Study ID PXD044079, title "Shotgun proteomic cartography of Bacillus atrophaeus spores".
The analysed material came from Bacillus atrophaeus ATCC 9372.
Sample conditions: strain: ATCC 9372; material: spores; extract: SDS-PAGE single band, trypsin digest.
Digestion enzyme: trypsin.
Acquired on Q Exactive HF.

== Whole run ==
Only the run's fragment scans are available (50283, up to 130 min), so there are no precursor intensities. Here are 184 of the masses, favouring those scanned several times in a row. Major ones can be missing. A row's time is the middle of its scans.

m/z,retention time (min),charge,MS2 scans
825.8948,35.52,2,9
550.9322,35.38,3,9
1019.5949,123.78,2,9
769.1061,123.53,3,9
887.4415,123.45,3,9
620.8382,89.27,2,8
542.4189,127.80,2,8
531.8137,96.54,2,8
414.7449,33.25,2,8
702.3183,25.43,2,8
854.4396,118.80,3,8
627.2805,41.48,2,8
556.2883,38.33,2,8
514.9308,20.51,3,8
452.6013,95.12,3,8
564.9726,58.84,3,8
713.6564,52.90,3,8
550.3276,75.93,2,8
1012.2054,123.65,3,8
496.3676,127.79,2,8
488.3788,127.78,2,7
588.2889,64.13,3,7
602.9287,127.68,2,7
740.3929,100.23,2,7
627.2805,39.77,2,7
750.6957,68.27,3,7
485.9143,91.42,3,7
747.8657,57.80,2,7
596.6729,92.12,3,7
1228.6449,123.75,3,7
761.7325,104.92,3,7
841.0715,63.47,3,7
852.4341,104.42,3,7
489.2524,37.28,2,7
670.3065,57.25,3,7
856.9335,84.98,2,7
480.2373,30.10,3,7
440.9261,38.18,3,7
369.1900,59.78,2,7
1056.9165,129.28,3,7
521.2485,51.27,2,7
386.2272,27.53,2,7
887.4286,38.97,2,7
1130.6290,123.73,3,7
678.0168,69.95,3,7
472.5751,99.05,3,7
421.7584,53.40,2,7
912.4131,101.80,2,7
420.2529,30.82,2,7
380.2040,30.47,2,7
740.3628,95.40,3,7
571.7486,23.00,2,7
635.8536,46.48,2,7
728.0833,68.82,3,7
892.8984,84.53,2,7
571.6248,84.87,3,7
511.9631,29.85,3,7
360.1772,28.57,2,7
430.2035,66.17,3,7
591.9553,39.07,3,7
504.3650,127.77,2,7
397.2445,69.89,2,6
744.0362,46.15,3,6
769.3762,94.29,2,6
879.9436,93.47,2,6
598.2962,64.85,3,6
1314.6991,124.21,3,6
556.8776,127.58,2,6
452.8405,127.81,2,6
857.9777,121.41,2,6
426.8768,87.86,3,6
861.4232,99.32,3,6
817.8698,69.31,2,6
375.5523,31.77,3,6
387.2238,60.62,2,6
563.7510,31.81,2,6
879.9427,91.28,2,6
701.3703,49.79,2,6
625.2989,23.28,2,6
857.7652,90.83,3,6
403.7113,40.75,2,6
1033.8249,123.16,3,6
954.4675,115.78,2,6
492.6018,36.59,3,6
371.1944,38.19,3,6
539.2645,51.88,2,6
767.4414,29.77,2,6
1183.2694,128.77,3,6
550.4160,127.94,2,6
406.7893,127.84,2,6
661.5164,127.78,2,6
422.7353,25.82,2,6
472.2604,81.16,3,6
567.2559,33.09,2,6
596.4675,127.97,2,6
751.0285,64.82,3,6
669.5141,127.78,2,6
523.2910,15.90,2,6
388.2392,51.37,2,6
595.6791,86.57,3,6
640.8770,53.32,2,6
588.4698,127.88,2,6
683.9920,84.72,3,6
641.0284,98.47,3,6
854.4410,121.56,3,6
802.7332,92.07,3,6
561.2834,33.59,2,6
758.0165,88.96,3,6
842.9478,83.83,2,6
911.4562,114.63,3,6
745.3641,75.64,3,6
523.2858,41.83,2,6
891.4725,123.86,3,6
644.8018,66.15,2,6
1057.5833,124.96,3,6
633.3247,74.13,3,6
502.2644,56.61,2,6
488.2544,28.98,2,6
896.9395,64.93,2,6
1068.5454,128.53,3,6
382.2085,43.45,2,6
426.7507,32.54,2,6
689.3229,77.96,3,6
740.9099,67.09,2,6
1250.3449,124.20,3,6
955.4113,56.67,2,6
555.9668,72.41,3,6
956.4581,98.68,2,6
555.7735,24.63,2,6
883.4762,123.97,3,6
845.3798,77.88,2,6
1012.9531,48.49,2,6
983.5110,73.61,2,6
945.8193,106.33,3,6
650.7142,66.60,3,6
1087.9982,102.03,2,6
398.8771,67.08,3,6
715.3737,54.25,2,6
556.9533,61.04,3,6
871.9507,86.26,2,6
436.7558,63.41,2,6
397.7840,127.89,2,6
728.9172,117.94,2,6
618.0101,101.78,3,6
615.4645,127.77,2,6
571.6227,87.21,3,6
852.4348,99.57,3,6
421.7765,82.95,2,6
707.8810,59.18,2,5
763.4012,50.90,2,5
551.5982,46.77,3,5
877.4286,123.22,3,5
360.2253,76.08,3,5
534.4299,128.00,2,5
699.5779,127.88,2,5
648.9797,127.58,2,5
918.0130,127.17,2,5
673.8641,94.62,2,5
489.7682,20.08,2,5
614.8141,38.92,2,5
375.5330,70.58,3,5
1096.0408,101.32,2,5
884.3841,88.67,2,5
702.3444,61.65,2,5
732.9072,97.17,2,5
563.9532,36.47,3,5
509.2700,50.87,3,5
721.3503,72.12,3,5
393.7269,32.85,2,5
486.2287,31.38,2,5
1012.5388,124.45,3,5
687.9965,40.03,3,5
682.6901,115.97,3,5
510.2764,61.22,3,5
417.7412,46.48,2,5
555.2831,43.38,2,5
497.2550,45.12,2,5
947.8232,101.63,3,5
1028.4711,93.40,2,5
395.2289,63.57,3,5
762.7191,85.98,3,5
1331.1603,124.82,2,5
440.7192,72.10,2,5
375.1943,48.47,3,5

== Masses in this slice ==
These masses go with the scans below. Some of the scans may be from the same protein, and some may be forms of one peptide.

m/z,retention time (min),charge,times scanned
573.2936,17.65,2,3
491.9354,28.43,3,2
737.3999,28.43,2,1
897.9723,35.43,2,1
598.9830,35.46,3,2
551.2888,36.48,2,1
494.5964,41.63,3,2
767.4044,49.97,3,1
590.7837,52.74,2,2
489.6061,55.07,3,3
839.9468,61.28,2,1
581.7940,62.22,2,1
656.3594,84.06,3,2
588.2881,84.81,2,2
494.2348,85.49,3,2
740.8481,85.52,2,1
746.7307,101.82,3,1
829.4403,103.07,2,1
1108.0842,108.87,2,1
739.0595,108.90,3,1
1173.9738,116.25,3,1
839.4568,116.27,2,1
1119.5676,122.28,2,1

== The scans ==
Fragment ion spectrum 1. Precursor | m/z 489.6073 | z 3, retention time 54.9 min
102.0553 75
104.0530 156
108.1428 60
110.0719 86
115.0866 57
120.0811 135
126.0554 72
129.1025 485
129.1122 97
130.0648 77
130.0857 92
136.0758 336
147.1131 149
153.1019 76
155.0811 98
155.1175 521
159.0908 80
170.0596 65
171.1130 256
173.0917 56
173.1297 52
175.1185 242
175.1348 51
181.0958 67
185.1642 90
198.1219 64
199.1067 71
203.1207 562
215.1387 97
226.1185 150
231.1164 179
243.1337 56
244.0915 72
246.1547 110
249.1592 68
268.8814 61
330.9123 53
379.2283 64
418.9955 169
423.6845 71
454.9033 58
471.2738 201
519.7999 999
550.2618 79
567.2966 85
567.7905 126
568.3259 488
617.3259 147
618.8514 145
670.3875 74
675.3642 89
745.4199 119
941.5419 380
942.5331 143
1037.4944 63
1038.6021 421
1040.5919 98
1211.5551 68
Rank 1: VMTPPPVKEEALR
Confidence in the match: 0.99
Peak assignments:
102.0553 75 imm. E
104.0530 156 imm. M
108.1428 60 ?
110.0719 86 ?
115.0866 57 ?
120.0811 135 ?
126.0554 72 ?
129.1025 485 ?
129.1122 97 imm. R
130.0648 77 ?
130.0857 92 ?
136.0758 336 ?
147.1131 149 ?
153.1019 76 ?
155.0811 98 ?
155.1175 521 ?
159.0908 80 ?
170.0596 65 ?
171.1130 256 internal-TP-CO
173.0917 56 ?
173.1297 52 ?
175.1185 242 y1
175.1348 51 ?
181.0958 67 internal-TP-H2O
185.1642 90 ?
198.1219 64 ?
199.1067 71 internal-TP
203.1207 562 a2
215.1387 97 ?
226.1185 150 ?
231.1164 179 b2
243.1337 56 ?
244.0915 72 ?
246.1547 110 ?
249.1592 68 ?
268.8814 61 ?
330.9123 53 ?
379.2283 64 ?
418.9955 169 ?
423.6845 71 ?
454.9033 58 ?
471.2738 201 y8²⁺
519.7999 999 y9²⁺
550.2618 79 ?
567.2966 85 ?
567.7905 126 ?
568.3259 488 y10²⁺
617.3259 147 y5
618.8514 145 y11²⁺
670.3875 74 ?
675.3642 89 y12-H2O²⁺
745.4199 119 y6
941.5419 380 y8
942.5331 143 ?
1037.4944 63 ?
1038.6021 421 y9
1040.5919 98 ?
1211.5551 68 ?

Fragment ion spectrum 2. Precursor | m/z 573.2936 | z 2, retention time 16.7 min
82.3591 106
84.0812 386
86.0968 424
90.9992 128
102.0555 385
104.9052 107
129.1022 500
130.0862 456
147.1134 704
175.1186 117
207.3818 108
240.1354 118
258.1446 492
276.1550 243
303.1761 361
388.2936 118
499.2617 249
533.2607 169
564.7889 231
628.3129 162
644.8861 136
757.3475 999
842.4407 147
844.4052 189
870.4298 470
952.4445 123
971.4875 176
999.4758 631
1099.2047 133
Rank 1: VRQDEEIEK
Confidence in the match: 0.99
Peak assignments:
82.3591 106 ?
84.0812 386 imm. K-NH3
86.0968 424 imm. L/I
90.9992 128 ?
102.0555 385 imm. E
104.9052 107 ?
129.1022 500 y1-H2O
130.0862 456 y1-NH3
147.1134 704 y1
175.1186 117 ?
207.3818 108 ?
240.1354 118 ?
258.1446 492 y2-H2O
276.1550 243 y2
303.1761 361 ?
388.2936 118 ?
499.2617 249 b4
533.2607 169 ?
564.7889 231 ?
628.3129 162 ?
644.8861 136 ?
757.3475 999 b6
842.4407 147 a7
844.4052 189 ?
870.4298 470 b7
952.4445 123 ?
971.4875 176 ?
999.4758 631 b8
1099.2047 133 ?

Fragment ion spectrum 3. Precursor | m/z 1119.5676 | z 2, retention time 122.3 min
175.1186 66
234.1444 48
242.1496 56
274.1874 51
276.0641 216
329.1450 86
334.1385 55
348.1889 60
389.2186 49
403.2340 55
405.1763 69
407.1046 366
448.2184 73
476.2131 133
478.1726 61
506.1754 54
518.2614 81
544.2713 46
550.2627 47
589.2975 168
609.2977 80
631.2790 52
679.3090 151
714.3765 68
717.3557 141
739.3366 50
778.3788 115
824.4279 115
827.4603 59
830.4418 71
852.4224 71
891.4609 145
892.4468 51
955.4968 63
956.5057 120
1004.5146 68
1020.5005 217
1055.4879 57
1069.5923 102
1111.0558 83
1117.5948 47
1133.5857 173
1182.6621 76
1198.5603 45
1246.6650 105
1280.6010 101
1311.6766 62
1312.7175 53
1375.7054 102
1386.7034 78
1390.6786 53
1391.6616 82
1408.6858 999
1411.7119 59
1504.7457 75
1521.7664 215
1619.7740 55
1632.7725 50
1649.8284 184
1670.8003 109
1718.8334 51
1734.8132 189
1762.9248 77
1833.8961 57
Rank 1: unidentified
Some peaks fit a peptide that may have been co-isolated: C(+57.02)DMVDDEELLELVEM(+15.99)EVR (2+), giving 175.12: y1, 274.19: y2, 276.06: b2, 407.10: b3, 506.18: b4, 550.26: y4, 679.31: y5, 778.38: y6, 891.46: y7, 1020.50: y8, 1133.59: y9, 1246.67: y10, 1375.71: y11, 1619.77: y13, 1734.81: y14

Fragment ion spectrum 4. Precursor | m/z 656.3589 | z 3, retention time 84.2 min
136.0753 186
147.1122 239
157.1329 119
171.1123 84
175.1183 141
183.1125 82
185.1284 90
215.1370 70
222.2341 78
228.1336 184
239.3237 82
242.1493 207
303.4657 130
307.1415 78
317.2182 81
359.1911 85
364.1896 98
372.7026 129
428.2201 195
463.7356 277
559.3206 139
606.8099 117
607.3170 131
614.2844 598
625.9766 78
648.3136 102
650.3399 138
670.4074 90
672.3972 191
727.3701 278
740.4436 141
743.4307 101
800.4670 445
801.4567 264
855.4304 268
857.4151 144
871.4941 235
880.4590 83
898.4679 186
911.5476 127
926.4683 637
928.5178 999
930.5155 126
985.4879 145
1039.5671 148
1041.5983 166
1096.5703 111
Rank 1: ERGAAEIQAIGAGALNQAVK
Confidence in the match: 0.99
Peak assignments:
136.0753 186 ?
147.1122 239 y1
157.1329 119 internal-AI-CO
171.1123 84 internal-IG
175.1183 141 ?
183.1125 82 ?
185.1284 90 internal-AI
215.1370 70 ?
222.2341 78 ?
228.1336 184 internal-LN
239.3237 82 ?
242.1493 207 internal-IQ
303.4657 130 ?
307.1415 78 ?
317.2182 81 y3
359.1911 85 ?
364.1896 98 b7²⁺
372.7026 129 ?
428.2201 195 b8²⁺
463.7356 277 b9²⁺
559.3206 139 y5
606.8099 117 ?
607.3170 131 ?
614.2844 598 b6
625.9766 78 ?
648.3136 102 ?
650.3399 138 ?
670.4074 90 ?
672.3972 191 y6
727.3701 278 b7
740.4436 141 ?
743.4307 101 y7
800.4670 445 y8
801.4567 264 ?
855.4304 268 b8
857.4151 144 ?
871.4941 235 y9
880.4590 83 ?
898.4679 186 a9
911.5476 127 ?
926.4683 637 b9
928.5178 999 y10
930.5155 126 ?
985.4879 145 ?
1039.5671 148 b10
1041.5983 166 y11
1096.5703 111 b11

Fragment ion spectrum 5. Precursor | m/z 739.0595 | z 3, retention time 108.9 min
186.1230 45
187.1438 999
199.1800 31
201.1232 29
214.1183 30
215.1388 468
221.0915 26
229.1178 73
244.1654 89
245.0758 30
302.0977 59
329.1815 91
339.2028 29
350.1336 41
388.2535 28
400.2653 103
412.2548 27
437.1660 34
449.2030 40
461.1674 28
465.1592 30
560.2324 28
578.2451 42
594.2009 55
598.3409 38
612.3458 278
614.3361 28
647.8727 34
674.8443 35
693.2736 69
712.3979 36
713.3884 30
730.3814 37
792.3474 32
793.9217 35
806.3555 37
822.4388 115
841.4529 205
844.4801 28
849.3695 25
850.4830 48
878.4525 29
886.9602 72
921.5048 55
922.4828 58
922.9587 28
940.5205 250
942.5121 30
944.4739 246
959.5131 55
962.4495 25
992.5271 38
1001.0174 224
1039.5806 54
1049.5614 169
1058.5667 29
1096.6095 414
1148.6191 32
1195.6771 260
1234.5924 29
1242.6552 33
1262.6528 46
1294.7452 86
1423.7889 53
Rank 1: TLIDEGYEVVGVVTQPDRPK
Confidence in the match: 0.99
Peak assignments:
186.1230 45 ?
187.1438 999 a2
199.1800 31 ?
201.1232 29 internal-VT
214.1183 30 ?
215.1388 468 b2
221.0915 26 internal-GY
229.1178 73 internal-ID
244.1654 89 y2
245.0758 30 internal-DE
302.0977 59 internal-DEG
329.1815 91 ?
339.2028 29 ?
350.1336 41 internal-EGY
388.2535 28 ?
400.2653 103 y3
412.2548 27 ?
437.1660 34 ?
449.2030 40 internal-GYEV
461.1674 28 ?
465.1592 30 internal-DEGY
560.2324 28 ?
578.2451 42 ?
594.2009 55 ?
598.3409 38 y11²⁺
612.3458 278 y5
614.3361 28 ?
647.8727 34 y12²⁺
674.8443 35 ?
693.2736 69 ?
712.3979 36 y13²⁺
713.3884 30 ?
730.3814 37 ?
792.3474 32 ?
793.9217 35 y14²⁺
806.3555 37 ?
822.4388 115 y15²⁺
841.4529 205 y7
844.4801 28 ?
849.3695 25 ?
850.4830 48 ?
878.4525 29 y16-NH3²⁺
886.9602 72 y16²⁺
921.5048 55 ?
922.4828 58 ?
922.9587 28 ?
940.5205 250 y8
942.5121 30 ?
944.4739 246 y17²⁺
959.5131 55 ?
962.4495 25 ?
992.5271 38 ?
1001.0174 224 y18²⁺
1039.5806 54 y9
1049.5614 169 ?
1058.5667 29 ?
1096.6095 414 y10
1148.6191 32 ?
1195.6771 260 y11
1234.5924 29 ?
1242.6552 33 ?
1262.6528 46 ?
1294.7452 86 y12
1423.7889 53 y13
Apparently also in the isolation window: TLNVGAAFTDVLQK (2+), giving 329.18: b3, 388.25: y3, 921.50: y8, 1049.56: y10

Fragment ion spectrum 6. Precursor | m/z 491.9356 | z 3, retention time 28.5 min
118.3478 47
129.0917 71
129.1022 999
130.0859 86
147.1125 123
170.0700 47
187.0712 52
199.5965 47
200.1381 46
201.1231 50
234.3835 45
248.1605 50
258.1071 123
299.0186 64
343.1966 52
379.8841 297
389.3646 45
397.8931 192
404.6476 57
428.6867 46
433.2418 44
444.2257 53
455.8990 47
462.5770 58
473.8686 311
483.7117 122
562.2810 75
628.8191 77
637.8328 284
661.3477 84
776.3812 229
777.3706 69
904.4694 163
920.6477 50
Rank 1: AKGEAIKDVENATK
Confidence in the match: 0.99
Peak assignments:
118.3478 47 ?
129.0917 71 ?
129.1022 999 y1-H2O
130.0859 86 y1-NH3
147.1125 123 y1
170.0700 47 ?
187.0712 52 ?
199.5965 47 ?
200.1381 46 b2
201.1231 50 ?
234.3835 45 ?
248.1605 50 y2
258.1071 123 internal-GEA
299.0186 64 ?
343.1966 52 internal-KDV
379.8841 297 ?
389.3646 45 ?
397.8931 192 ?
404.6476 57 ?
428.6867 46 ?
433.2418 44 y4
444.2257 53 y8-NH3²⁺
455.8990 47 ?
462.5770 58 ?
473.8686 311 ?
483.7117 122 ?
562.2810 75 y5
628.8191 77 y12-H2O²⁺
637.8328 284 y12²⁺
661.3477 84 y6
776.3812 229 y7
777.3706 69 ?
904.4694 163 y8
920.6477 50 ?

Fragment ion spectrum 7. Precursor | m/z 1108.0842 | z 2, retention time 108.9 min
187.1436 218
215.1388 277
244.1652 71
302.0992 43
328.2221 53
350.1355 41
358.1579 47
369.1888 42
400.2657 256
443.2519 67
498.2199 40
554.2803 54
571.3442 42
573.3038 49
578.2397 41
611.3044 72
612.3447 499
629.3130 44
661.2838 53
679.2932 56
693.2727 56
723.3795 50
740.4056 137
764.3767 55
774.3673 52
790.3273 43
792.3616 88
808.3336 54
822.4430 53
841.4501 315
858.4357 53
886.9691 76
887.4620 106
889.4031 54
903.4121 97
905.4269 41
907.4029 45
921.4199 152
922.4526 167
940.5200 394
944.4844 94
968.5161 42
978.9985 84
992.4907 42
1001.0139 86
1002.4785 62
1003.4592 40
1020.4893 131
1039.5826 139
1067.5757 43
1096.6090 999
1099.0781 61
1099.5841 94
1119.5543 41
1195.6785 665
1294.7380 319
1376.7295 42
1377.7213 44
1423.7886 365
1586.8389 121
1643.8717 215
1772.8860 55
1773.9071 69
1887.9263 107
Same neutral mass as scan 5, at another charge and at about the same time. The peaks in common include that scan's y10, y11, y12, y13, y15²⁺, y16²⁺, y17²⁺ and y18²⁺.
Rank 1: TLIDEGYEVVGVVTQPDRPK
Confidence in the match: 0.99
Peak assignments:
187.1436 218 a2
215.1388 277 b2
244.1652 71 y2
302.0992 43 internal-DEG
328.2221 53 b3
350.1355 41 internal-EGY
358.1579 47 internal-IDE
369.1888 42 internal-PDR
400.2657 256 y3
443.2519 67 b4
498.2199 40 ?
554.2803 54 b5-H2O
571.3442 42 ?
573.3038 49 ?
578.2397 41 ?
611.3044 72 b6-H2O
612.3447 499 y5
629.3130 44 b6
661.2838 53 ?
679.2932 56 ?
693.2727 56 ?
723.3795 50 y6-NH3
740.4056 137 y6
764.3767 55 ?
774.3673 52 b7-H2O
790.3273 43 ?
792.3616 88 ?
808.3336 54 ?
822.4430 53 y15²⁺
841.4501 315 y7
858.4357 53 ?
886.9691 76 y16²⁺
887.4620 106 ?
889.4031 54 ?
903.4121 97 b8-H2O
905.4269 41 ?
907.4029 45 ?
921.4199 152 b8
922.4526 167 ?
940.5200 394 y8
944.4844 94 y17²⁺
968.5161 42 ?
978.9985 84 ?
992.4907 42 a9
1001.0139 86 y18²⁺
1002.4785 62 b9-H2O
1003.4592 40 ?
1020.4893 131 b9
1039.5826 139 y9
1067.5757 43 ?
1096.6090 999 y10
1099.0781 61 parent-H2O²⁺
1099.5841 94 parent-H2O²⁺ iso1
1119.5543 41 b10
1195.6785 665 y11
1294.7380 319 y12
1376.7295 42 ?
1377.7213 44 ?
1423.7886 365 y13
1586.8389 121 y14
1643.8717 215 y15
1772.8860 55 ?
1773.9071 69 ?
1887.9263 107 y17

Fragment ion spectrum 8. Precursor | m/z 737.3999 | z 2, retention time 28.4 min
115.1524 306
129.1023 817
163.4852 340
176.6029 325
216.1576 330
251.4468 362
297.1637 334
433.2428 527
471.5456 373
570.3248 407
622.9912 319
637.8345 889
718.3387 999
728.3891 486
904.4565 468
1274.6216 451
Same neutral mass as scan 6, at another charge and at about the same time. The peaks in common include scan 6's y4, y8 and y12²⁺.
Rank 1: AKGEAIKDVENATK
Confidence in the match: 0.60
Peak assignments:
115.1524 306 ?
129.1023 817 y1-H2O
163.4852 340 ?
176.6029 325 ?
216.1576 330 ?
251.4468 362 ?
297.1637 334 ?
433.2428 527 y4
471.5456 373 ?
570.3248 407 b6
622.9912 319 ?
637.8345 889 y12²⁺
718.3387 999 ?
728.3891 486 parent-H2O²⁺
904.4565 468 y8
1274.6216 451 ?

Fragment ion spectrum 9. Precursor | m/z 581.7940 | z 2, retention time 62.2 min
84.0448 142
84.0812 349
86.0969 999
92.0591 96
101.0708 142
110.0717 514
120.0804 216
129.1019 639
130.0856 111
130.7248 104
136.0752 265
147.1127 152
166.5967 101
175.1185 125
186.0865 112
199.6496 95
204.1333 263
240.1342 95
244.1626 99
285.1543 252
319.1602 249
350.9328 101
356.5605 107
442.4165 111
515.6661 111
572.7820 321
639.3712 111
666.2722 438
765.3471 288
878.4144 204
Rank 1: unassigned

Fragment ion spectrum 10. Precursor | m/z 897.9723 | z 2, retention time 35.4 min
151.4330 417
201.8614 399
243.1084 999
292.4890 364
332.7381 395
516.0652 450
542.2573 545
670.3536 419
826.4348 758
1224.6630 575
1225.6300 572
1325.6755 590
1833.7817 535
Rank 1: GANVQTGEVLGVKHEEK
Confidence in the match: 0.90
Peak assignments:
151.4330 417 ?
201.8614 399 ?
243.1084 999 b3
292.4890 364 ?
332.7381 395 ?
516.0652 450 ?
542.2573 545 y4
670.3536 419 y5
826.4348 758 y7
1224.6630 575 y11
1225.6300 572 ?
1325.6755 590 ?
1833.7817 535 ?

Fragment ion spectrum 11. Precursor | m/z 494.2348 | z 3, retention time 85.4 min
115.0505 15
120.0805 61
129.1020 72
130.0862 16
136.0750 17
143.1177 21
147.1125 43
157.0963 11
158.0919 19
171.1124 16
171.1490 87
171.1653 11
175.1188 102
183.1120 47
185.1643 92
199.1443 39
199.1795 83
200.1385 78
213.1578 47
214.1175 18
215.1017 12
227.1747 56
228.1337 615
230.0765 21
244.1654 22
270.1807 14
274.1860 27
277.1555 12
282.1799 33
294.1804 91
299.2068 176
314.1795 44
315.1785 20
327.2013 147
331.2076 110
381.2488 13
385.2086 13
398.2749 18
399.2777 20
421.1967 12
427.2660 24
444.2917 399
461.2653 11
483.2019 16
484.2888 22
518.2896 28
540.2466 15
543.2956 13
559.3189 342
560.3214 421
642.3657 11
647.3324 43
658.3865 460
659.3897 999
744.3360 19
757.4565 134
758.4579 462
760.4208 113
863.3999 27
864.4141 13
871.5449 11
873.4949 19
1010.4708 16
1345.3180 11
Rank 1: INDGAFSHVMDFK
Confidence in the match: 0.99
Peak assignments:
115.0505 15 ?
120.0805 61 imm. F
129.1020 72 y1-H2O
130.0862 16 y1-NH3
136.0750 17 ?
143.1177 21 ?
147.1125 43 y1
157.0963 11 ?
158.0919 19 ?
171.1124 16 ?
171.1490 87 ?
171.1653 11 ?
175.1188 102 ?
183.1120 47 ?
185.1643 92 ?
199.1443 39 ?
199.1795 83 ?
200.1385 78 a2
213.1578 47 ?
214.1175 18 ?
215.1017 12 ?
227.1747 56 ?
228.1337 615 b2
230.0765 21 ?
244.1654 22 ?
270.1807 14 ?
274.1860 27 ?
277.1555 12 y2-NH3
282.1799 33 ?
294.1804 91 y2
299.2068 176 ?
314.1795 44 ?
315.1785 20 ?
327.2013 147 ?
331.2076 110 ?
381.2488 13 ?
385.2086 13 ?
398.2749 18 ?
399.2777 20 ?
421.1967 12 ?
427.2660 24 ?
444.2917 399 ?
461.2653 11 ?
483.2019 16 ?
484.2888 22 ?
518.2896 28 ?
540.2466 15 y4
543.2956 13 ?
559.3189 342 ?
560.3214 421 ?
642.3657 11 ?
647.3324 43 ?
658.3865 460 ?
659.3897 999 ?
744.3360 19 ?
757.4565 134 ?
758.4579 462 ?
760.4208 113 ?
863.3999 27 y7
864.4141 13 ?
871.5449 11 ?
873.4949 19 ?
1010.4708 16 y8
1345.3180 11 ?
Apparently also in the isolation window: GGLVVDIGVR (2+), giving 115.05: b2, 175.12: y1, 274.19: y2, 327.20: b4, 331.21: y3, 444.29: y4, 559.32: y5, 658.39: y6, 757.46: y7

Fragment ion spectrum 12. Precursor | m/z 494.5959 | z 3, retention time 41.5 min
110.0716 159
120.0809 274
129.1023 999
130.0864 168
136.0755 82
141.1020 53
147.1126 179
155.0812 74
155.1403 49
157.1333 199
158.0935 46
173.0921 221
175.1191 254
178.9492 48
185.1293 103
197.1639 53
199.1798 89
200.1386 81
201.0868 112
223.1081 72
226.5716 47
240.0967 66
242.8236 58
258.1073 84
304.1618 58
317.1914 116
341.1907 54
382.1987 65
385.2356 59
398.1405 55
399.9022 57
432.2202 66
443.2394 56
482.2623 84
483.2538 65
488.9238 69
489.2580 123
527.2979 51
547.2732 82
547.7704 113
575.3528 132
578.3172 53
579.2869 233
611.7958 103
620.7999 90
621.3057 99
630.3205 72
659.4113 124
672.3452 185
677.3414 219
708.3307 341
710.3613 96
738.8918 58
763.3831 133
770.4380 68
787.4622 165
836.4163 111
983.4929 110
Rank 1: KIEQFKEFQER
Confidence in the match: 0.99
Peak assignments:
110.0716 159 ?
120.0809 274 imm. F
129.1023 999 ?
130.0864 168 ?
136.0755 82 ?
141.1020 53 ?
147.1126 179 ?
155.0812 74 ?
155.1403 49 ?
157.1333 199 ?
158.0935 46 y1-NH3
173.0921 221 ?
175.1191 254 y1
178.9492 48 ?
185.1293 103 ?
197.1639 53 ?
199.1798 89 ?
200.1386 81 ?
201.0868 112 ?
223.1081 72 ?
226.5716 47 ?
240.0967 66 ?
242.8236 58 ?
258.1073 84 ?
304.1618 58 y2
317.1914 116 ?
341.1907 54 ?
382.1987 65 ?
385.2356 59 ?
398.1405 55 ?
399.9022 57 ?
432.2202 66 y3
443.2394 56 b7-H2O²⁺
482.2623 84 b4-NH3
483.2538 65 ?
488.9238 69 parent-NH3³⁺
489.2580 123 ?
527.2979 51 ?
547.2732 82 y8-H2O²⁺
547.7704 113 y8-NH3²⁺
575.3528 132 ?
578.3172 53 ?
579.2869 233 y4
611.7958 103 y9-H2O²⁺
620.7999 90 y9²⁺
621.3057 99 y9²⁺ iso1
630.3205 72 ?
659.4113 124 ?
672.3452 185 ?
677.3414 219 y10²⁺
708.3307 341 y5
710.3613 96 ?
738.8918 58 ?
763.3831 133 ?
770.4380 68 ?
787.4622 165 ?
836.4163 111 y6
983.4929 110 y7

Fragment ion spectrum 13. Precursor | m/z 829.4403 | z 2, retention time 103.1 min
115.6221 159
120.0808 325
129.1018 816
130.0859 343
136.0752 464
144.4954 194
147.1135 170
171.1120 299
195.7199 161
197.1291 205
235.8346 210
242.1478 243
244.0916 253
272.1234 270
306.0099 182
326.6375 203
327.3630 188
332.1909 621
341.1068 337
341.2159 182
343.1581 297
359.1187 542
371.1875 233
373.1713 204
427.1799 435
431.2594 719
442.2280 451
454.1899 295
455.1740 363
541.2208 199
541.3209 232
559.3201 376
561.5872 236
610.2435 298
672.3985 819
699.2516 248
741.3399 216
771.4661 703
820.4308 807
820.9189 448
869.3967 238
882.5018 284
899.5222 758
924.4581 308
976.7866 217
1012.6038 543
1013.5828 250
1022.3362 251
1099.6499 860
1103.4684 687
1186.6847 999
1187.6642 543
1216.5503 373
Rank 1: QDDLSSLQVLQVGGAK
Confidence in the match: 0.99
Peak assignments:
115.6221 159 ?
120.0808 325 ?
129.1018 816 y1-H2O
130.0859 343 y1-NH3
136.0752 464 ?
144.4954 194 ?
147.1135 170 y1
171.1120 299 ?
195.7199 161 ?
197.1291 205 ?
235.8346 210 ?
242.1478 243 internal-LQ
244.0916 253 b2
272.1234 270 ?
306.0099 182 ?
326.6375 203 ?
327.3630 188 ?
332.1909 621 y4
341.1068 337 b3-H2O
341.2159 182 internal-LQV
343.1581 297 ?
359.1187 542 b3
371.1875 233 ?
373.1713 204 ?
427.1799 435 ?
431.2594 719 y5
442.2280 451 ?
454.1899 295 b4-H2O
455.1740 363 b4-NH3
541.2208 199 b5-H2O
541.3209 232 y11-H2O²⁺
559.3201 376 y6
561.5872 236 ?
610.2435 298 ?
672.3985 819 y7
699.2516 248 ?
741.3399 216 b7-H2O
771.4661 703 y8
820.4308 807 parent-H2O²⁺
820.9189 448 parent-NH3²⁺
869.3967 238 b8-H2O
882.5018 284 y9-NH3
899.5222 758 y9
924.4581 308 ?
976.7866 217 ?
1012.6038 543 y10
1013.5828 250 ?
1022.3362 251 ?
1099.6499 860 y11
1103.4684 687 ?
1186.6847 999 y12
1187.6642 543 ?
1216.5503 373 ?

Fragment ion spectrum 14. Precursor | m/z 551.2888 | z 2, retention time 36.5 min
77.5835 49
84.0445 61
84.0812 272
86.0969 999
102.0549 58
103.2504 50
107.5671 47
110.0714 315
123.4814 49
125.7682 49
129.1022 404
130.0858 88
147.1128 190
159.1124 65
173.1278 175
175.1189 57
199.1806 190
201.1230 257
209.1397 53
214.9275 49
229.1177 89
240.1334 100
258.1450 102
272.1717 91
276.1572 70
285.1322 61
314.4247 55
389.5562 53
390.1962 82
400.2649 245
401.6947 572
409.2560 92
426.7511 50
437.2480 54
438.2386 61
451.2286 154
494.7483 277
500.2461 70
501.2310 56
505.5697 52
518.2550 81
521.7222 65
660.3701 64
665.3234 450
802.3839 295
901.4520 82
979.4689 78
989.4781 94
Rank 1: ISVHFQNEK
Confidence in the match: 0.99
Peak assignments:
77.5835 49 ?
84.0445 61 imm. E-H2O
84.0812 272 imm. K-NH3
86.0969 999 imm. L/I
102.0549 58 imm. E
103.2504 50 ?
107.5671 47 ?
110.0714 315 imm. H
123.4814 49 ?
125.7682 49 ?
129.1022 404 y1-H2O
130.0858 88 y1-NH3
147.1128 190 y1
159.1124 65 ?
173.1278 175 a2
175.1189 57 ?
199.1806 190 ?
201.1230 257 b2
209.1397 53 ?
214.9275 49 ?
229.1177 89 ?
240.1334 100 ?
258.1450 102 y2-H2O
272.1717 91 ?
276.1572 70 y2
285.1322 61 internal-HF
314.4247 55 ?
389.5562 53 ?
390.1962 82 y3
400.2649 245 ?
401.6947 572 y6²⁺
409.2560 92 a4
426.7511 50 ?
437.2480 54 b4
438.2386 61 ?
451.2286 154 y7²⁺
494.7483 277 y8²⁺
500.2461 70 y4-H2O
501.2310 56 y4-NH3
505.5697 52 ?
518.2550 81 y4
521.7222 65 ?
660.3701 64 ?
665.3234 450 y5
802.3839 295 y6
901.4520 82 y7
979.4689 78 ?
989.4781 94 ?

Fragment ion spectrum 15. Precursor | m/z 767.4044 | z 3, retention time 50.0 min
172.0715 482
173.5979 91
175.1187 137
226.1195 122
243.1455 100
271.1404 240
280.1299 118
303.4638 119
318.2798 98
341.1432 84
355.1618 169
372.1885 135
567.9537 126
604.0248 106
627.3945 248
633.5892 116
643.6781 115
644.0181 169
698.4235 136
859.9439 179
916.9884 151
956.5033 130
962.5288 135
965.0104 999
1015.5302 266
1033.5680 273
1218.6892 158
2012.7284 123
Rank 1: GNVTPIQQDEGKATYAPNIKR
Confidence in the match: 0.99
Peak assignments:
172.0715 482 b2
173.5979 91 ?
175.1187 137 y1
226.1195 122 ?
243.1455 100 a3
271.1404 240 b3
280.1299 118 ?
303.4638 119 ?
318.2798 98 ?
341.1432 84 ?
355.1618 169 b4-NH3
372.1885 135 b4
567.9537 126 ?
604.0248 106 ?
627.3945 248 y5
633.5892 116 ?
643.6781 115 ?
644.0181 169 ?
698.4235 136 y6
859.9439 179 y15²⁺
916.9884 151 ?
956.5033 130 y17-NH3²⁺
962.5288 135 y8
965.0104 999 y17²⁺
1015.5302 266 y18²⁺
1033.5680 273 y9
1218.6892 158 y11
2012.7284 123 ?

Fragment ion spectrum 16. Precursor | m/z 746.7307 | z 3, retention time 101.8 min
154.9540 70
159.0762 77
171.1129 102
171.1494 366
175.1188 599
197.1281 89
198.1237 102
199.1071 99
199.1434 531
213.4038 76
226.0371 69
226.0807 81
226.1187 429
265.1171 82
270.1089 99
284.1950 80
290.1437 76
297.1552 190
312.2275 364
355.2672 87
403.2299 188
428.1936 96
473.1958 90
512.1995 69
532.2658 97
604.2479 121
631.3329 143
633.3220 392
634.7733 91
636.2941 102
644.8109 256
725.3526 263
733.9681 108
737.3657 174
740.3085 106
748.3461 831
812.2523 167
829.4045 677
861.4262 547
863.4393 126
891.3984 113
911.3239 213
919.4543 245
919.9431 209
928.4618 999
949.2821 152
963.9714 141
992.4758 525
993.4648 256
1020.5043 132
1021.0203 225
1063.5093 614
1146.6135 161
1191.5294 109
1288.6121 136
Rank 1: VVLAPTPSPDDSFPLIERER
Confidence in the match: 0.90
Peak assignments:
154.9540 70 ?
159.0762 77 ?
171.1129 102 ?
171.1494 366 a2
175.1188 599 y1
197.1281 89 ?
198.1237 102 ?
199.1071 99 ?
199.1434 531 b2
213.4038 76 ?
226.0371 69 ?
226.0807 81 ?
226.1187 429 ?
265.1171 82 ?
270.1089 99 ?
284.1950 80 internal-VLA
290.1437 76 ?
297.1552 190 ?
312.2275 364 b3
355.2672 87 ?
403.2299 188 ?
428.1936 96 ?
473.1958 90 ?
512.1995 69 internal-PSPDD
532.2658 97 ?
604.2479 121 ?
631.3329 143 y10²⁺
633.3220 392 ?
634.7733 91 ?
636.2941 102 ?
644.8109 256 ?
725.3526 263 ?
733.9681 108 ?
737.3657 174 y12²⁺
740.3085 106 ?
748.3461 831 ?
812.2523 167 ?
829.4045 677 y14²⁺
861.4262 547 ?
863.4393 126 ?
891.3984 113 ?
911.3239 213 ?
919.4543 245 y16-H2O²⁺
919.9431 209 y16-NH3²⁺
928.4618 999 y16²⁺
949.2821 152 ?
963.9714 141 y17²⁺
992.4758 525 ?
993.4648 256 ?
1020.5043 132 y18²⁺
1021.0203 225 ?
1063.5093 614 ?
1146.6135 161 y9
1191.5294 109 ?
1288.6121 136 ?

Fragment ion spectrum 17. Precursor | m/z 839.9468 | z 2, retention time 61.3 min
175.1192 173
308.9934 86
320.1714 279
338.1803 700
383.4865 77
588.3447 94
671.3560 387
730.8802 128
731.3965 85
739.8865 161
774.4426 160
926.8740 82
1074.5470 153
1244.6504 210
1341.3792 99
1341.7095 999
Rank 1: not identified

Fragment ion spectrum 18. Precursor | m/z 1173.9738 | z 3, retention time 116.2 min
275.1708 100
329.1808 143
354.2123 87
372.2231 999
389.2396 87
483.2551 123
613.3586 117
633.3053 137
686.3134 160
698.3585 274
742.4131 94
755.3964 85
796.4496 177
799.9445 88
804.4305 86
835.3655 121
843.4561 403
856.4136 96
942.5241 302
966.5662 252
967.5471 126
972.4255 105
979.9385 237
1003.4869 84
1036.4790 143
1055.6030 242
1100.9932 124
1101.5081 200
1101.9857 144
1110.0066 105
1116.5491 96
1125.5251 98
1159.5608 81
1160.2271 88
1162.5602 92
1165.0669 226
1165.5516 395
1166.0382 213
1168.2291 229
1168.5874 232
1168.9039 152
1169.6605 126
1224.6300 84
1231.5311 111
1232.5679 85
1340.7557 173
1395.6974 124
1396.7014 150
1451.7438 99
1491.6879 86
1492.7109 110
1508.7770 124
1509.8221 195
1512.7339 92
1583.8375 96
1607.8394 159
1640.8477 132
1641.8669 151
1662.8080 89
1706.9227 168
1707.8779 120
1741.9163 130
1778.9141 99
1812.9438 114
Rank 1: KAEPGTVIAVEENGIVVATGNETALLVTELQPAGK isolated at M+1
Confidence in the match: 0.98
Peak assignments:
275.1708 100 y3
329.1808 143 b3
354.2123 87 y4-H2O
372.2231 999 y4
389.2396 87 ?
483.2551 123 b5
613.3586 117 y6
633.3053 137 ?
686.3134 160 ?
698.3585 274 b14²⁺
742.4131 94 y7
755.3964 85 ?
796.4496 177 b8
799.9445 88 ?
804.4305 86 b16²⁺
835.3655 121 ?
843.4561 403 y8
856.4136 96 ?
942.5241 302 y9
966.5662 252 b10
967.5471 126 ?
972.4255 105 ?
979.9385 237 ?
1003.4869 84 ?
1036.4790 143 ?
1055.6030 242 y10
1100.9932 124 ?
1101.5081 200 ?
1101.9857 144 ?
1110.0066 105 ?
1116.5491 96 ?
1125.5251 98 ?
1159.5608 81 ?
1160.2271 88 ?
1162.5602 92 ?
1165.0669 226 ?
1165.5516 395 ?
1166.0382 213 ?
1168.2291 229 ?
1168.5874 232 ?
1168.9039 152 ?
1169.6605 126 ?
1224.6300 84 b12
1231.5311 111 ?
1232.5679 85 ?
1340.7557 173 y13
1395.6974 124 b14
1396.7014 150 b14 iso1
1451.7438 99 ?
1491.6879 86 ?
1492.7109 110 ?
1508.7770 124 b15
1509.8221 195 y30-H2O²⁺
1512.7339 92 ?
1583.8375 96 y15
1607.8394 159 b16
1640.8477 132 y16
1641.8669 151 ?
1662.8080 89 ?
1706.9227 168 b17
1707.8779 120 ?
1741.9163 130 y17
1778.9141 99 ?
1812.9438 114 y18

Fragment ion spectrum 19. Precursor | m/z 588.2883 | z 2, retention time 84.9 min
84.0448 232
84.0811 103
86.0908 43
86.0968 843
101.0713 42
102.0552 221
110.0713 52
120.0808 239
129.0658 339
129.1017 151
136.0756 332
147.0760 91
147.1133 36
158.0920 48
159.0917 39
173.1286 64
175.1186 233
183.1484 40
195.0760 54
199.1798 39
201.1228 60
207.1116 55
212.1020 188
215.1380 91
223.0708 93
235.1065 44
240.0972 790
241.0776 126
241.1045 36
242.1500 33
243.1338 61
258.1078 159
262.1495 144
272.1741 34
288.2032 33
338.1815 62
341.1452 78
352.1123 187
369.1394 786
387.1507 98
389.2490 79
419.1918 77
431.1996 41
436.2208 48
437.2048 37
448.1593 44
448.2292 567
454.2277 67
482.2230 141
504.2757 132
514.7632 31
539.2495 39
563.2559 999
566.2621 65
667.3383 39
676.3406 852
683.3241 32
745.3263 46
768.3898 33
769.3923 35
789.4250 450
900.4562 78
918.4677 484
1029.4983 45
Rank 1: EQELIDWSR
Confidence in the match: 0.99
Peak assignments:
84.0448 232 imm. E-H2O
84.0811 103 ?
86.0908 43 ?
86.0968 843 imm. L/I
101.0713 42 imm. Q
102.0552 221 a1
110.0713 52 ?
120.0808 239 ?
129.0658 339 ?
129.1017 151 ?
136.0756 332 ?
147.0760 91 ?
147.1133 36 ?
158.0920 48 y1-NH3
159.0917 39 imm. W
173.1286 64 ?
175.1186 233 y1
183.1484 40 ?
195.0760 54 ?
199.1798 39 ?
201.1228 60 ?
207.1116 55 ?
212.1020 188 ?
215.1380 91 internal-EL-CO
223.0708 93 ?
235.1065 44 ?
240.0972 790 b2-H2O
241.0776 126 ?
241.1045 36 ?
242.1500 33 ?
243.1338 61 internal-EL
258.1078 159 b2
262.1495 144 y2
272.1741 34 ?
288.2032 33 ?
338.1815 62 ?
341.1452 78 ?
352.1123 187 ?
369.1394 786 b3-H2O
387.1507 98 b3
389.2490 79 ?
419.1918 77 ?
431.1996 41 y3-NH3
436.2208 48 ?
437.2048 37 ?
448.1593 44 ?
448.2292 567 y3
454.2277 67 ?
482.2230 141 b4-H2O
504.2757 132 ?
514.7632 31 y8-H2O²⁺
539.2495 39 ?
563.2559 999 y4
566.2621 65 ?
667.3383 39 ?
676.3406 852 y5
683.3241 32 ?
745.3263 46 ?
768.3898 33 ?
769.3923 35 ?
789.4250 450 y6
900.4562 78 y7-H2O
918.4677 484 y7
1029.4983 45 y8-NH3

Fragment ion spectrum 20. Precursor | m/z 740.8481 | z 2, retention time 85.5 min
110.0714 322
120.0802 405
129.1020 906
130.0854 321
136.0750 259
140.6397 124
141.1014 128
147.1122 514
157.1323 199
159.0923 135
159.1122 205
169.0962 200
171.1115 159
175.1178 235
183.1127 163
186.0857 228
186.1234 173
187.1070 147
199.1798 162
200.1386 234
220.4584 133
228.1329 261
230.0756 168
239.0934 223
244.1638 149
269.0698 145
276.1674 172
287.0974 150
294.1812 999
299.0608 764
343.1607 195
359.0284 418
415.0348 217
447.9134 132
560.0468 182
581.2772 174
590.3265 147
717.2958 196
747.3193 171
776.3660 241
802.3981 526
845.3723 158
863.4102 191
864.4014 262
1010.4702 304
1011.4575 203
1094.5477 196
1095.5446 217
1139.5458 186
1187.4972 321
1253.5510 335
Same neutral mass as scan 11, in a different charge state and at about the same time. The peaks in common include that scan's b2, y1, y2, y7 and y8.
Rank 1: INDGAFSHVMDFK
Confidence in the match: 0.99
Peak assignments:
110.0714 322 imm. H
120.0802 405 imm. F
129.1020 906 y1-H2O
130.0854 321 y1-NH3
136.0750 259 ?
140.6397 124 ?
141.1014 128 ?
147.1122 514 y1
157.1323 199 ?
159.0923 135 ?
159.1122 205 ?
169.0962 200 ?
171.1115 159 ?
175.1178 235 ?
183.1127 163 ?
186.0857 228 ?
186.1234 173 ?
187.1070 147 ?
199.1798 162 ?
200.1386 234 a2
220.4584 133 ?
228.1329 261 b2
230.0756 168 ?
239.0934 223 ?
244.1638 149 ?
269.0698 145 ?
276.1674 172 y2-H2O
287.0974 150 internal-NDG
294.1812 999 y2
299.0608 764 ?
343.1607 195 b3
359.0284 418 ?
415.0348 217 ?
447.9134 132 ?
560.0468 182 ?
581.2772 174 ?
590.3265 147 ?
717.2958 196 ?
747.3193 171 ?
776.3660 241 y6
802.3981 526 ?
845.3723 158 ?
863.4102 191 y7
864.4014 262 ?
1010.4702 304 y8
1011.4575 203 ?
1094.5477 196 ?
1095.5446 217 ?
1139.5458 186 ?
1187.4972 321 b11
1253.5510 335 y11

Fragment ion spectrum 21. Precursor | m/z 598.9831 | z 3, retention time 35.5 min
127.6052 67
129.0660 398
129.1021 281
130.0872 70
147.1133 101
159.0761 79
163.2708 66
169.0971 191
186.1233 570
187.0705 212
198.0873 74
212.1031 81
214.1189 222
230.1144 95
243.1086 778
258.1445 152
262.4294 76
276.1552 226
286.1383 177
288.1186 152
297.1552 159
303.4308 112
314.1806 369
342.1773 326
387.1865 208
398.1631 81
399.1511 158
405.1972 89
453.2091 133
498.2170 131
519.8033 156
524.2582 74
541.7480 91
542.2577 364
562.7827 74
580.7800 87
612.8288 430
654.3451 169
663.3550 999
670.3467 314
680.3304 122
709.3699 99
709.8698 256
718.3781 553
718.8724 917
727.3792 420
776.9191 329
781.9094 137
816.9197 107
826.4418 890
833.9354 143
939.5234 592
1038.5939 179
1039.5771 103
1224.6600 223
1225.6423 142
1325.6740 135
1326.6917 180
The same neutral mass as scan 10, at another charge and at about the same time. Shared peaks include scan 10's b3, y4, y5, y7 and y11.
Rank 1: GANVQTGEVLGVKHEEK
Confidence in the match: 0.99
Peak assignments:
127.6052 67 ?
129.0660 398 b2
129.1021 281 y1-H2O
130.0872 70 y1-NH3
147.1133 101 y1
159.0761 79 internal-TG
163.2708 66 ?
169.0971 191 ?
186.1233 570 internal-NV-CO
187.0705 212 internal-GE
198.0873 74 ?
212.1031 81 internal-QT-H2O
214.1189 222 internal-NV
230.1144 95 internal-QT
243.1086 778 b3
258.1445 152 y2-H2O
262.4294 76 ?
276.1552 226 y2
286.1383 177 internal-GEV
288.1186 152 internal-TGE
297.1552 159 ?
303.4308 112 ?
314.1806 369 a4
342.1773 326 b4
387.1865 208 y3-H2O
398.1631 81 ?
399.1511 158 ?
405.1972 89 y3
453.2091 133 b5-NH3
498.2170 131 ?
519.8033 156 y9²⁺
524.2582 74 ?
541.7480 91 ?
542.2577 364 y4
562.7827 74 ?
580.7800 87 ?
612.8288 430 y11²⁺
654.3451 169 y12-H2O²⁺
663.3550 999 y12²⁺
670.3467 314 y5
680.3304 122 ?
709.3699 99 ?
709.8698 256 ?
718.3781 553 y13-H2O²⁺
718.8724 917 y13-NH3²⁺
727.3792 420 y13²⁺
776.9191 329 y14²⁺
781.9094 137 ?
816.9197 107 ?
826.4418 890 y7
833.9354 143 y15²⁺
939.5234 592 y8
1038.5939 179 y9
1039.5771 103 ?
1224.6600 223 y11
1225.6423 142 ?
1325.6740 135 ?
1326.6917 180 ?

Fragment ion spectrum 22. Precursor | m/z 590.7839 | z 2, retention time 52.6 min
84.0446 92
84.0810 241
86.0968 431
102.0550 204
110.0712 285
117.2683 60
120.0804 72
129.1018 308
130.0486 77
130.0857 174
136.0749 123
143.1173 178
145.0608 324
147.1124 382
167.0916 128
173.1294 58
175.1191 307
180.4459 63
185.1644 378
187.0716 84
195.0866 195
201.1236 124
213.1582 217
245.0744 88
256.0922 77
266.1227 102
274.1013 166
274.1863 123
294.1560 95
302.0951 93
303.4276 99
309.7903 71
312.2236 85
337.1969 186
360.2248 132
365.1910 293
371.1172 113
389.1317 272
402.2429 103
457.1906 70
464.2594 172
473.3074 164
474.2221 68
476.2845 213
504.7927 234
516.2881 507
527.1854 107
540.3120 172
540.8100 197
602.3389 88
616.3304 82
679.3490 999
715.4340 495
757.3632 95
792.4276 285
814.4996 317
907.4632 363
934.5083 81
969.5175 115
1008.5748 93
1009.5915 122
Rank 1: SGEDLYNQVR
Confidence in the match: 0.99
Peak assignments:
84.0446 92 imm. E-H2O
84.0810 241 ?
86.0968 431 imm. L/I
102.0550 204 imm. E
110.0712 285 ?
117.2683 60 ?
120.0804 72 ?
129.1018 308 ?
130.0486 77 ?
130.0857 174 ?
136.0749 123 imm. Y
143.1173 178 ?
145.0608 324 b2
147.1124 382 ?
167.0916 128 ?
173.1294 58 ?
175.1191 307 y1
180.4459 63 ?
185.1644 378 ?
187.0716 84 ?
195.0866 195 ?
201.1236 124 ?
213.1582 217 ?
245.0744 88 ?
256.0922 77 b3-H2O
266.1227 102 ?
274.1013 166 b3
274.1863 123 y2
294.1560 95 ?
302.0951 93 internal-GED
303.4276 99 ?
309.7903 71 ?
312.2236 85 ?
337.1969 186 ?
360.2248 132 ?
365.1910 293 ?
371.1172 113 b4-H2O
389.1317 272 b4
402.2429 103 y3
457.1906 70 ?
464.2594 172 ?
473.3074 164 ?
474.2221 68 ?
476.2845 213 ?
504.7927 234 ?
516.2881 507 y4
527.1854 107 ?
540.3120 172 ?
540.8100 197 ?
602.3389 88 ?
616.3304 82 ?
679.3490 999 y5
715.4340 495 ?
757.3632 95 ?
792.4276 285 y6
814.4996 317 ?
907.4632 363 y7
934.5083 81 ?
969.5175 115 ?
1008.5748 93 ?
1009.5915 122 ?

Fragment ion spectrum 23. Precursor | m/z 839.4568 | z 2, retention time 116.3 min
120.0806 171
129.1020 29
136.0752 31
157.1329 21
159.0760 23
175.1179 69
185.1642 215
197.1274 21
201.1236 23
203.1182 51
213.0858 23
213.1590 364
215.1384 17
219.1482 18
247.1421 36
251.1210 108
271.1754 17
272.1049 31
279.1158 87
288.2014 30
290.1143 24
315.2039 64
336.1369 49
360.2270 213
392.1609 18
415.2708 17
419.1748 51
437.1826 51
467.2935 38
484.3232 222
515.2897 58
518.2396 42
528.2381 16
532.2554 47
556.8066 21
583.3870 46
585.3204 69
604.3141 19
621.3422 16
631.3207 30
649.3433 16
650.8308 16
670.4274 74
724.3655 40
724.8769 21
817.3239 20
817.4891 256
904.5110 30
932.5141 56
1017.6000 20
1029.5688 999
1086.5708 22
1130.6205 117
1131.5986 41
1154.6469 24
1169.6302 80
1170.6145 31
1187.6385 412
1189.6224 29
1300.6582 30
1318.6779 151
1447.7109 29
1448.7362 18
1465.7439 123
Rank 1: IVFMGTPDFSVPVLR
Confidence in the match: 0.99
Peak assignments:
120.0806 171 imm. F
129.1020 29 ?
136.0752 31 ?
157.1329 21 ?
159.0760 23 internal-GT
175.1179 69 y1
185.1642 215 a2
197.1274 21 internal-VP
201.1236 23 ?
203.1182 51 ?
213.0858 23 internal-PD
213.1590 364 b2
215.1384 17 ?
219.1482 18 internal-VF-CO
247.1421 36 internal-VF
251.1210 108 internal-FM-CO
271.1754 17 y2-NH3
272.1049 31 internal-MGT-H2O
279.1158 87 internal-FM
288.2014 30 y2
290.1143 24 internal-MGT
315.2039 64 ?
336.1369 49 internal-FMG
360.2270 213 b3
392.1609 18 ?
415.2708 17 ?
419.1748 51 ?
437.1826 51 internal-FMGT
467.2935 38 y4-NH3
484.3232 222 y4
515.2897 58 y9²⁺
518.2396 42 ?
528.2381 16 ?
532.2554 47 ?
556.8066 21 y10-H2O²⁺
583.3870 46 y5
585.3204 69 y11-H2O²⁺
604.3141 19 ?
621.3422 16 a6
631.3207 30 b6-H2O
649.3433 16 b6
650.8308 16 y12-H2O²⁺
670.4274 74 y6
724.3655 40 y13-H2O²⁺
724.8769 21 ?
817.3239 20 ?
817.4891 256 y7
904.5110 30 ?
932.5141 56 y8
1017.6000 20 ?
1029.5688 999 y9
1086.5708 22 ?
1130.6205 117 y10
1131.5986 41 ?
1154.6469 24 ?
1169.6302 80 y11-H2O
1170.6145 31 y11-NH3
1187.6385 412 y11
1189.6224 29 ?
1300.6582 30 y12-H2O
1318.6779 151 y12
1447.7109 29 ?
1448.7362 18 ?
1465.7439 123 y13

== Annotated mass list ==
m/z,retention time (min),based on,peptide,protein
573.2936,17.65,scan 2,VRQDEEIEK,fmt
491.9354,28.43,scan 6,AKGEAIKDVENATK,Ribonucleoside-diphosphate reductase (A0ABM5LWL8)
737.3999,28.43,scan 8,AKGEAIKDVENATK (uncertain),"Ribonucleoside-diphosphate reductase (A0ABM5LWL8), if the peptide is right"
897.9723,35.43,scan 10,GANVQTGEVLGVKHEEK,fmt
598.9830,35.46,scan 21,GANVQTGEVLGVKHEEK,fmt
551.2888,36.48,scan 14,ISVHFQNEK,rnc
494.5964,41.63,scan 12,KIEQFKEFQER,rnc
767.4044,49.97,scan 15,GNVTPIQQDEGKATYAPNIKR,fmt
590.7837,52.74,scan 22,SGEDLYNQVR,fmt
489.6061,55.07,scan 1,VMTPPPVKEEALR,fmt
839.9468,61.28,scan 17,unassigned,-
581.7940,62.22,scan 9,unassigned,-
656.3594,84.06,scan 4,ERGAAEIQAIGAGALNQAVK,Stage V sporulation protein S (A0ABM5LWG5)
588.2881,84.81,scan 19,EQELIDWSR,fmt
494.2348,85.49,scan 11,INDGAFSHVMDFK,rnc
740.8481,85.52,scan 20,INDGAFSHVMDFK,rnc
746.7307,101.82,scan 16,VVLAPTPSPDDSFPLIERER,"2,3-dihydroxybenzoate-AMP ligase (A0ABN3ZDB6)"
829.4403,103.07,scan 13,QDDLSSLQVLQVGGAK,"2,3-dihydroxybenzoate-AMP ligase (A0ABN3ZDB6)"
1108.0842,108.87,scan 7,TLIDEGYEVVGVVTQPDRPK,fmt
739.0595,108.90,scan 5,TLIDEGYEVVGVVTQPDRPK,fmt
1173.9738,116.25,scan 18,KAEPGTVIAVEENGIVVATGNETALLVTELQPAGK isolated at M+1,fmt
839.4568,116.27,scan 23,IVFMGTPDFSVPVLR,fmt
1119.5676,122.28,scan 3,unassigned,-

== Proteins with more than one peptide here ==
- Scans 1, 2, 5, 7, 10, 15, 18, 19, 21, 22 and 23: 9 peptides of Methionyl-tRNA formyltransferase (fmt, A0ABM5LW81). These scans cover residues 4-38, 43-55, 66-74, 187-226, 256-290 and 301-317 of its 317 residues.
- Scans 11, 12, 14 and 20: 3 peptides of Ribonuclease 3 (rnc, A0ABM5LW77). These scans cover residues 16-35 and 165-177 of its 249 residues.
- Scans 13 and 16: 2 peptides of 2,3-dihydroxybenzoate-AMP ligase (BATR1942_13810, A0ABN3ZDB6). These scans cover residues 253-272 and 294-309 of its 542 residues.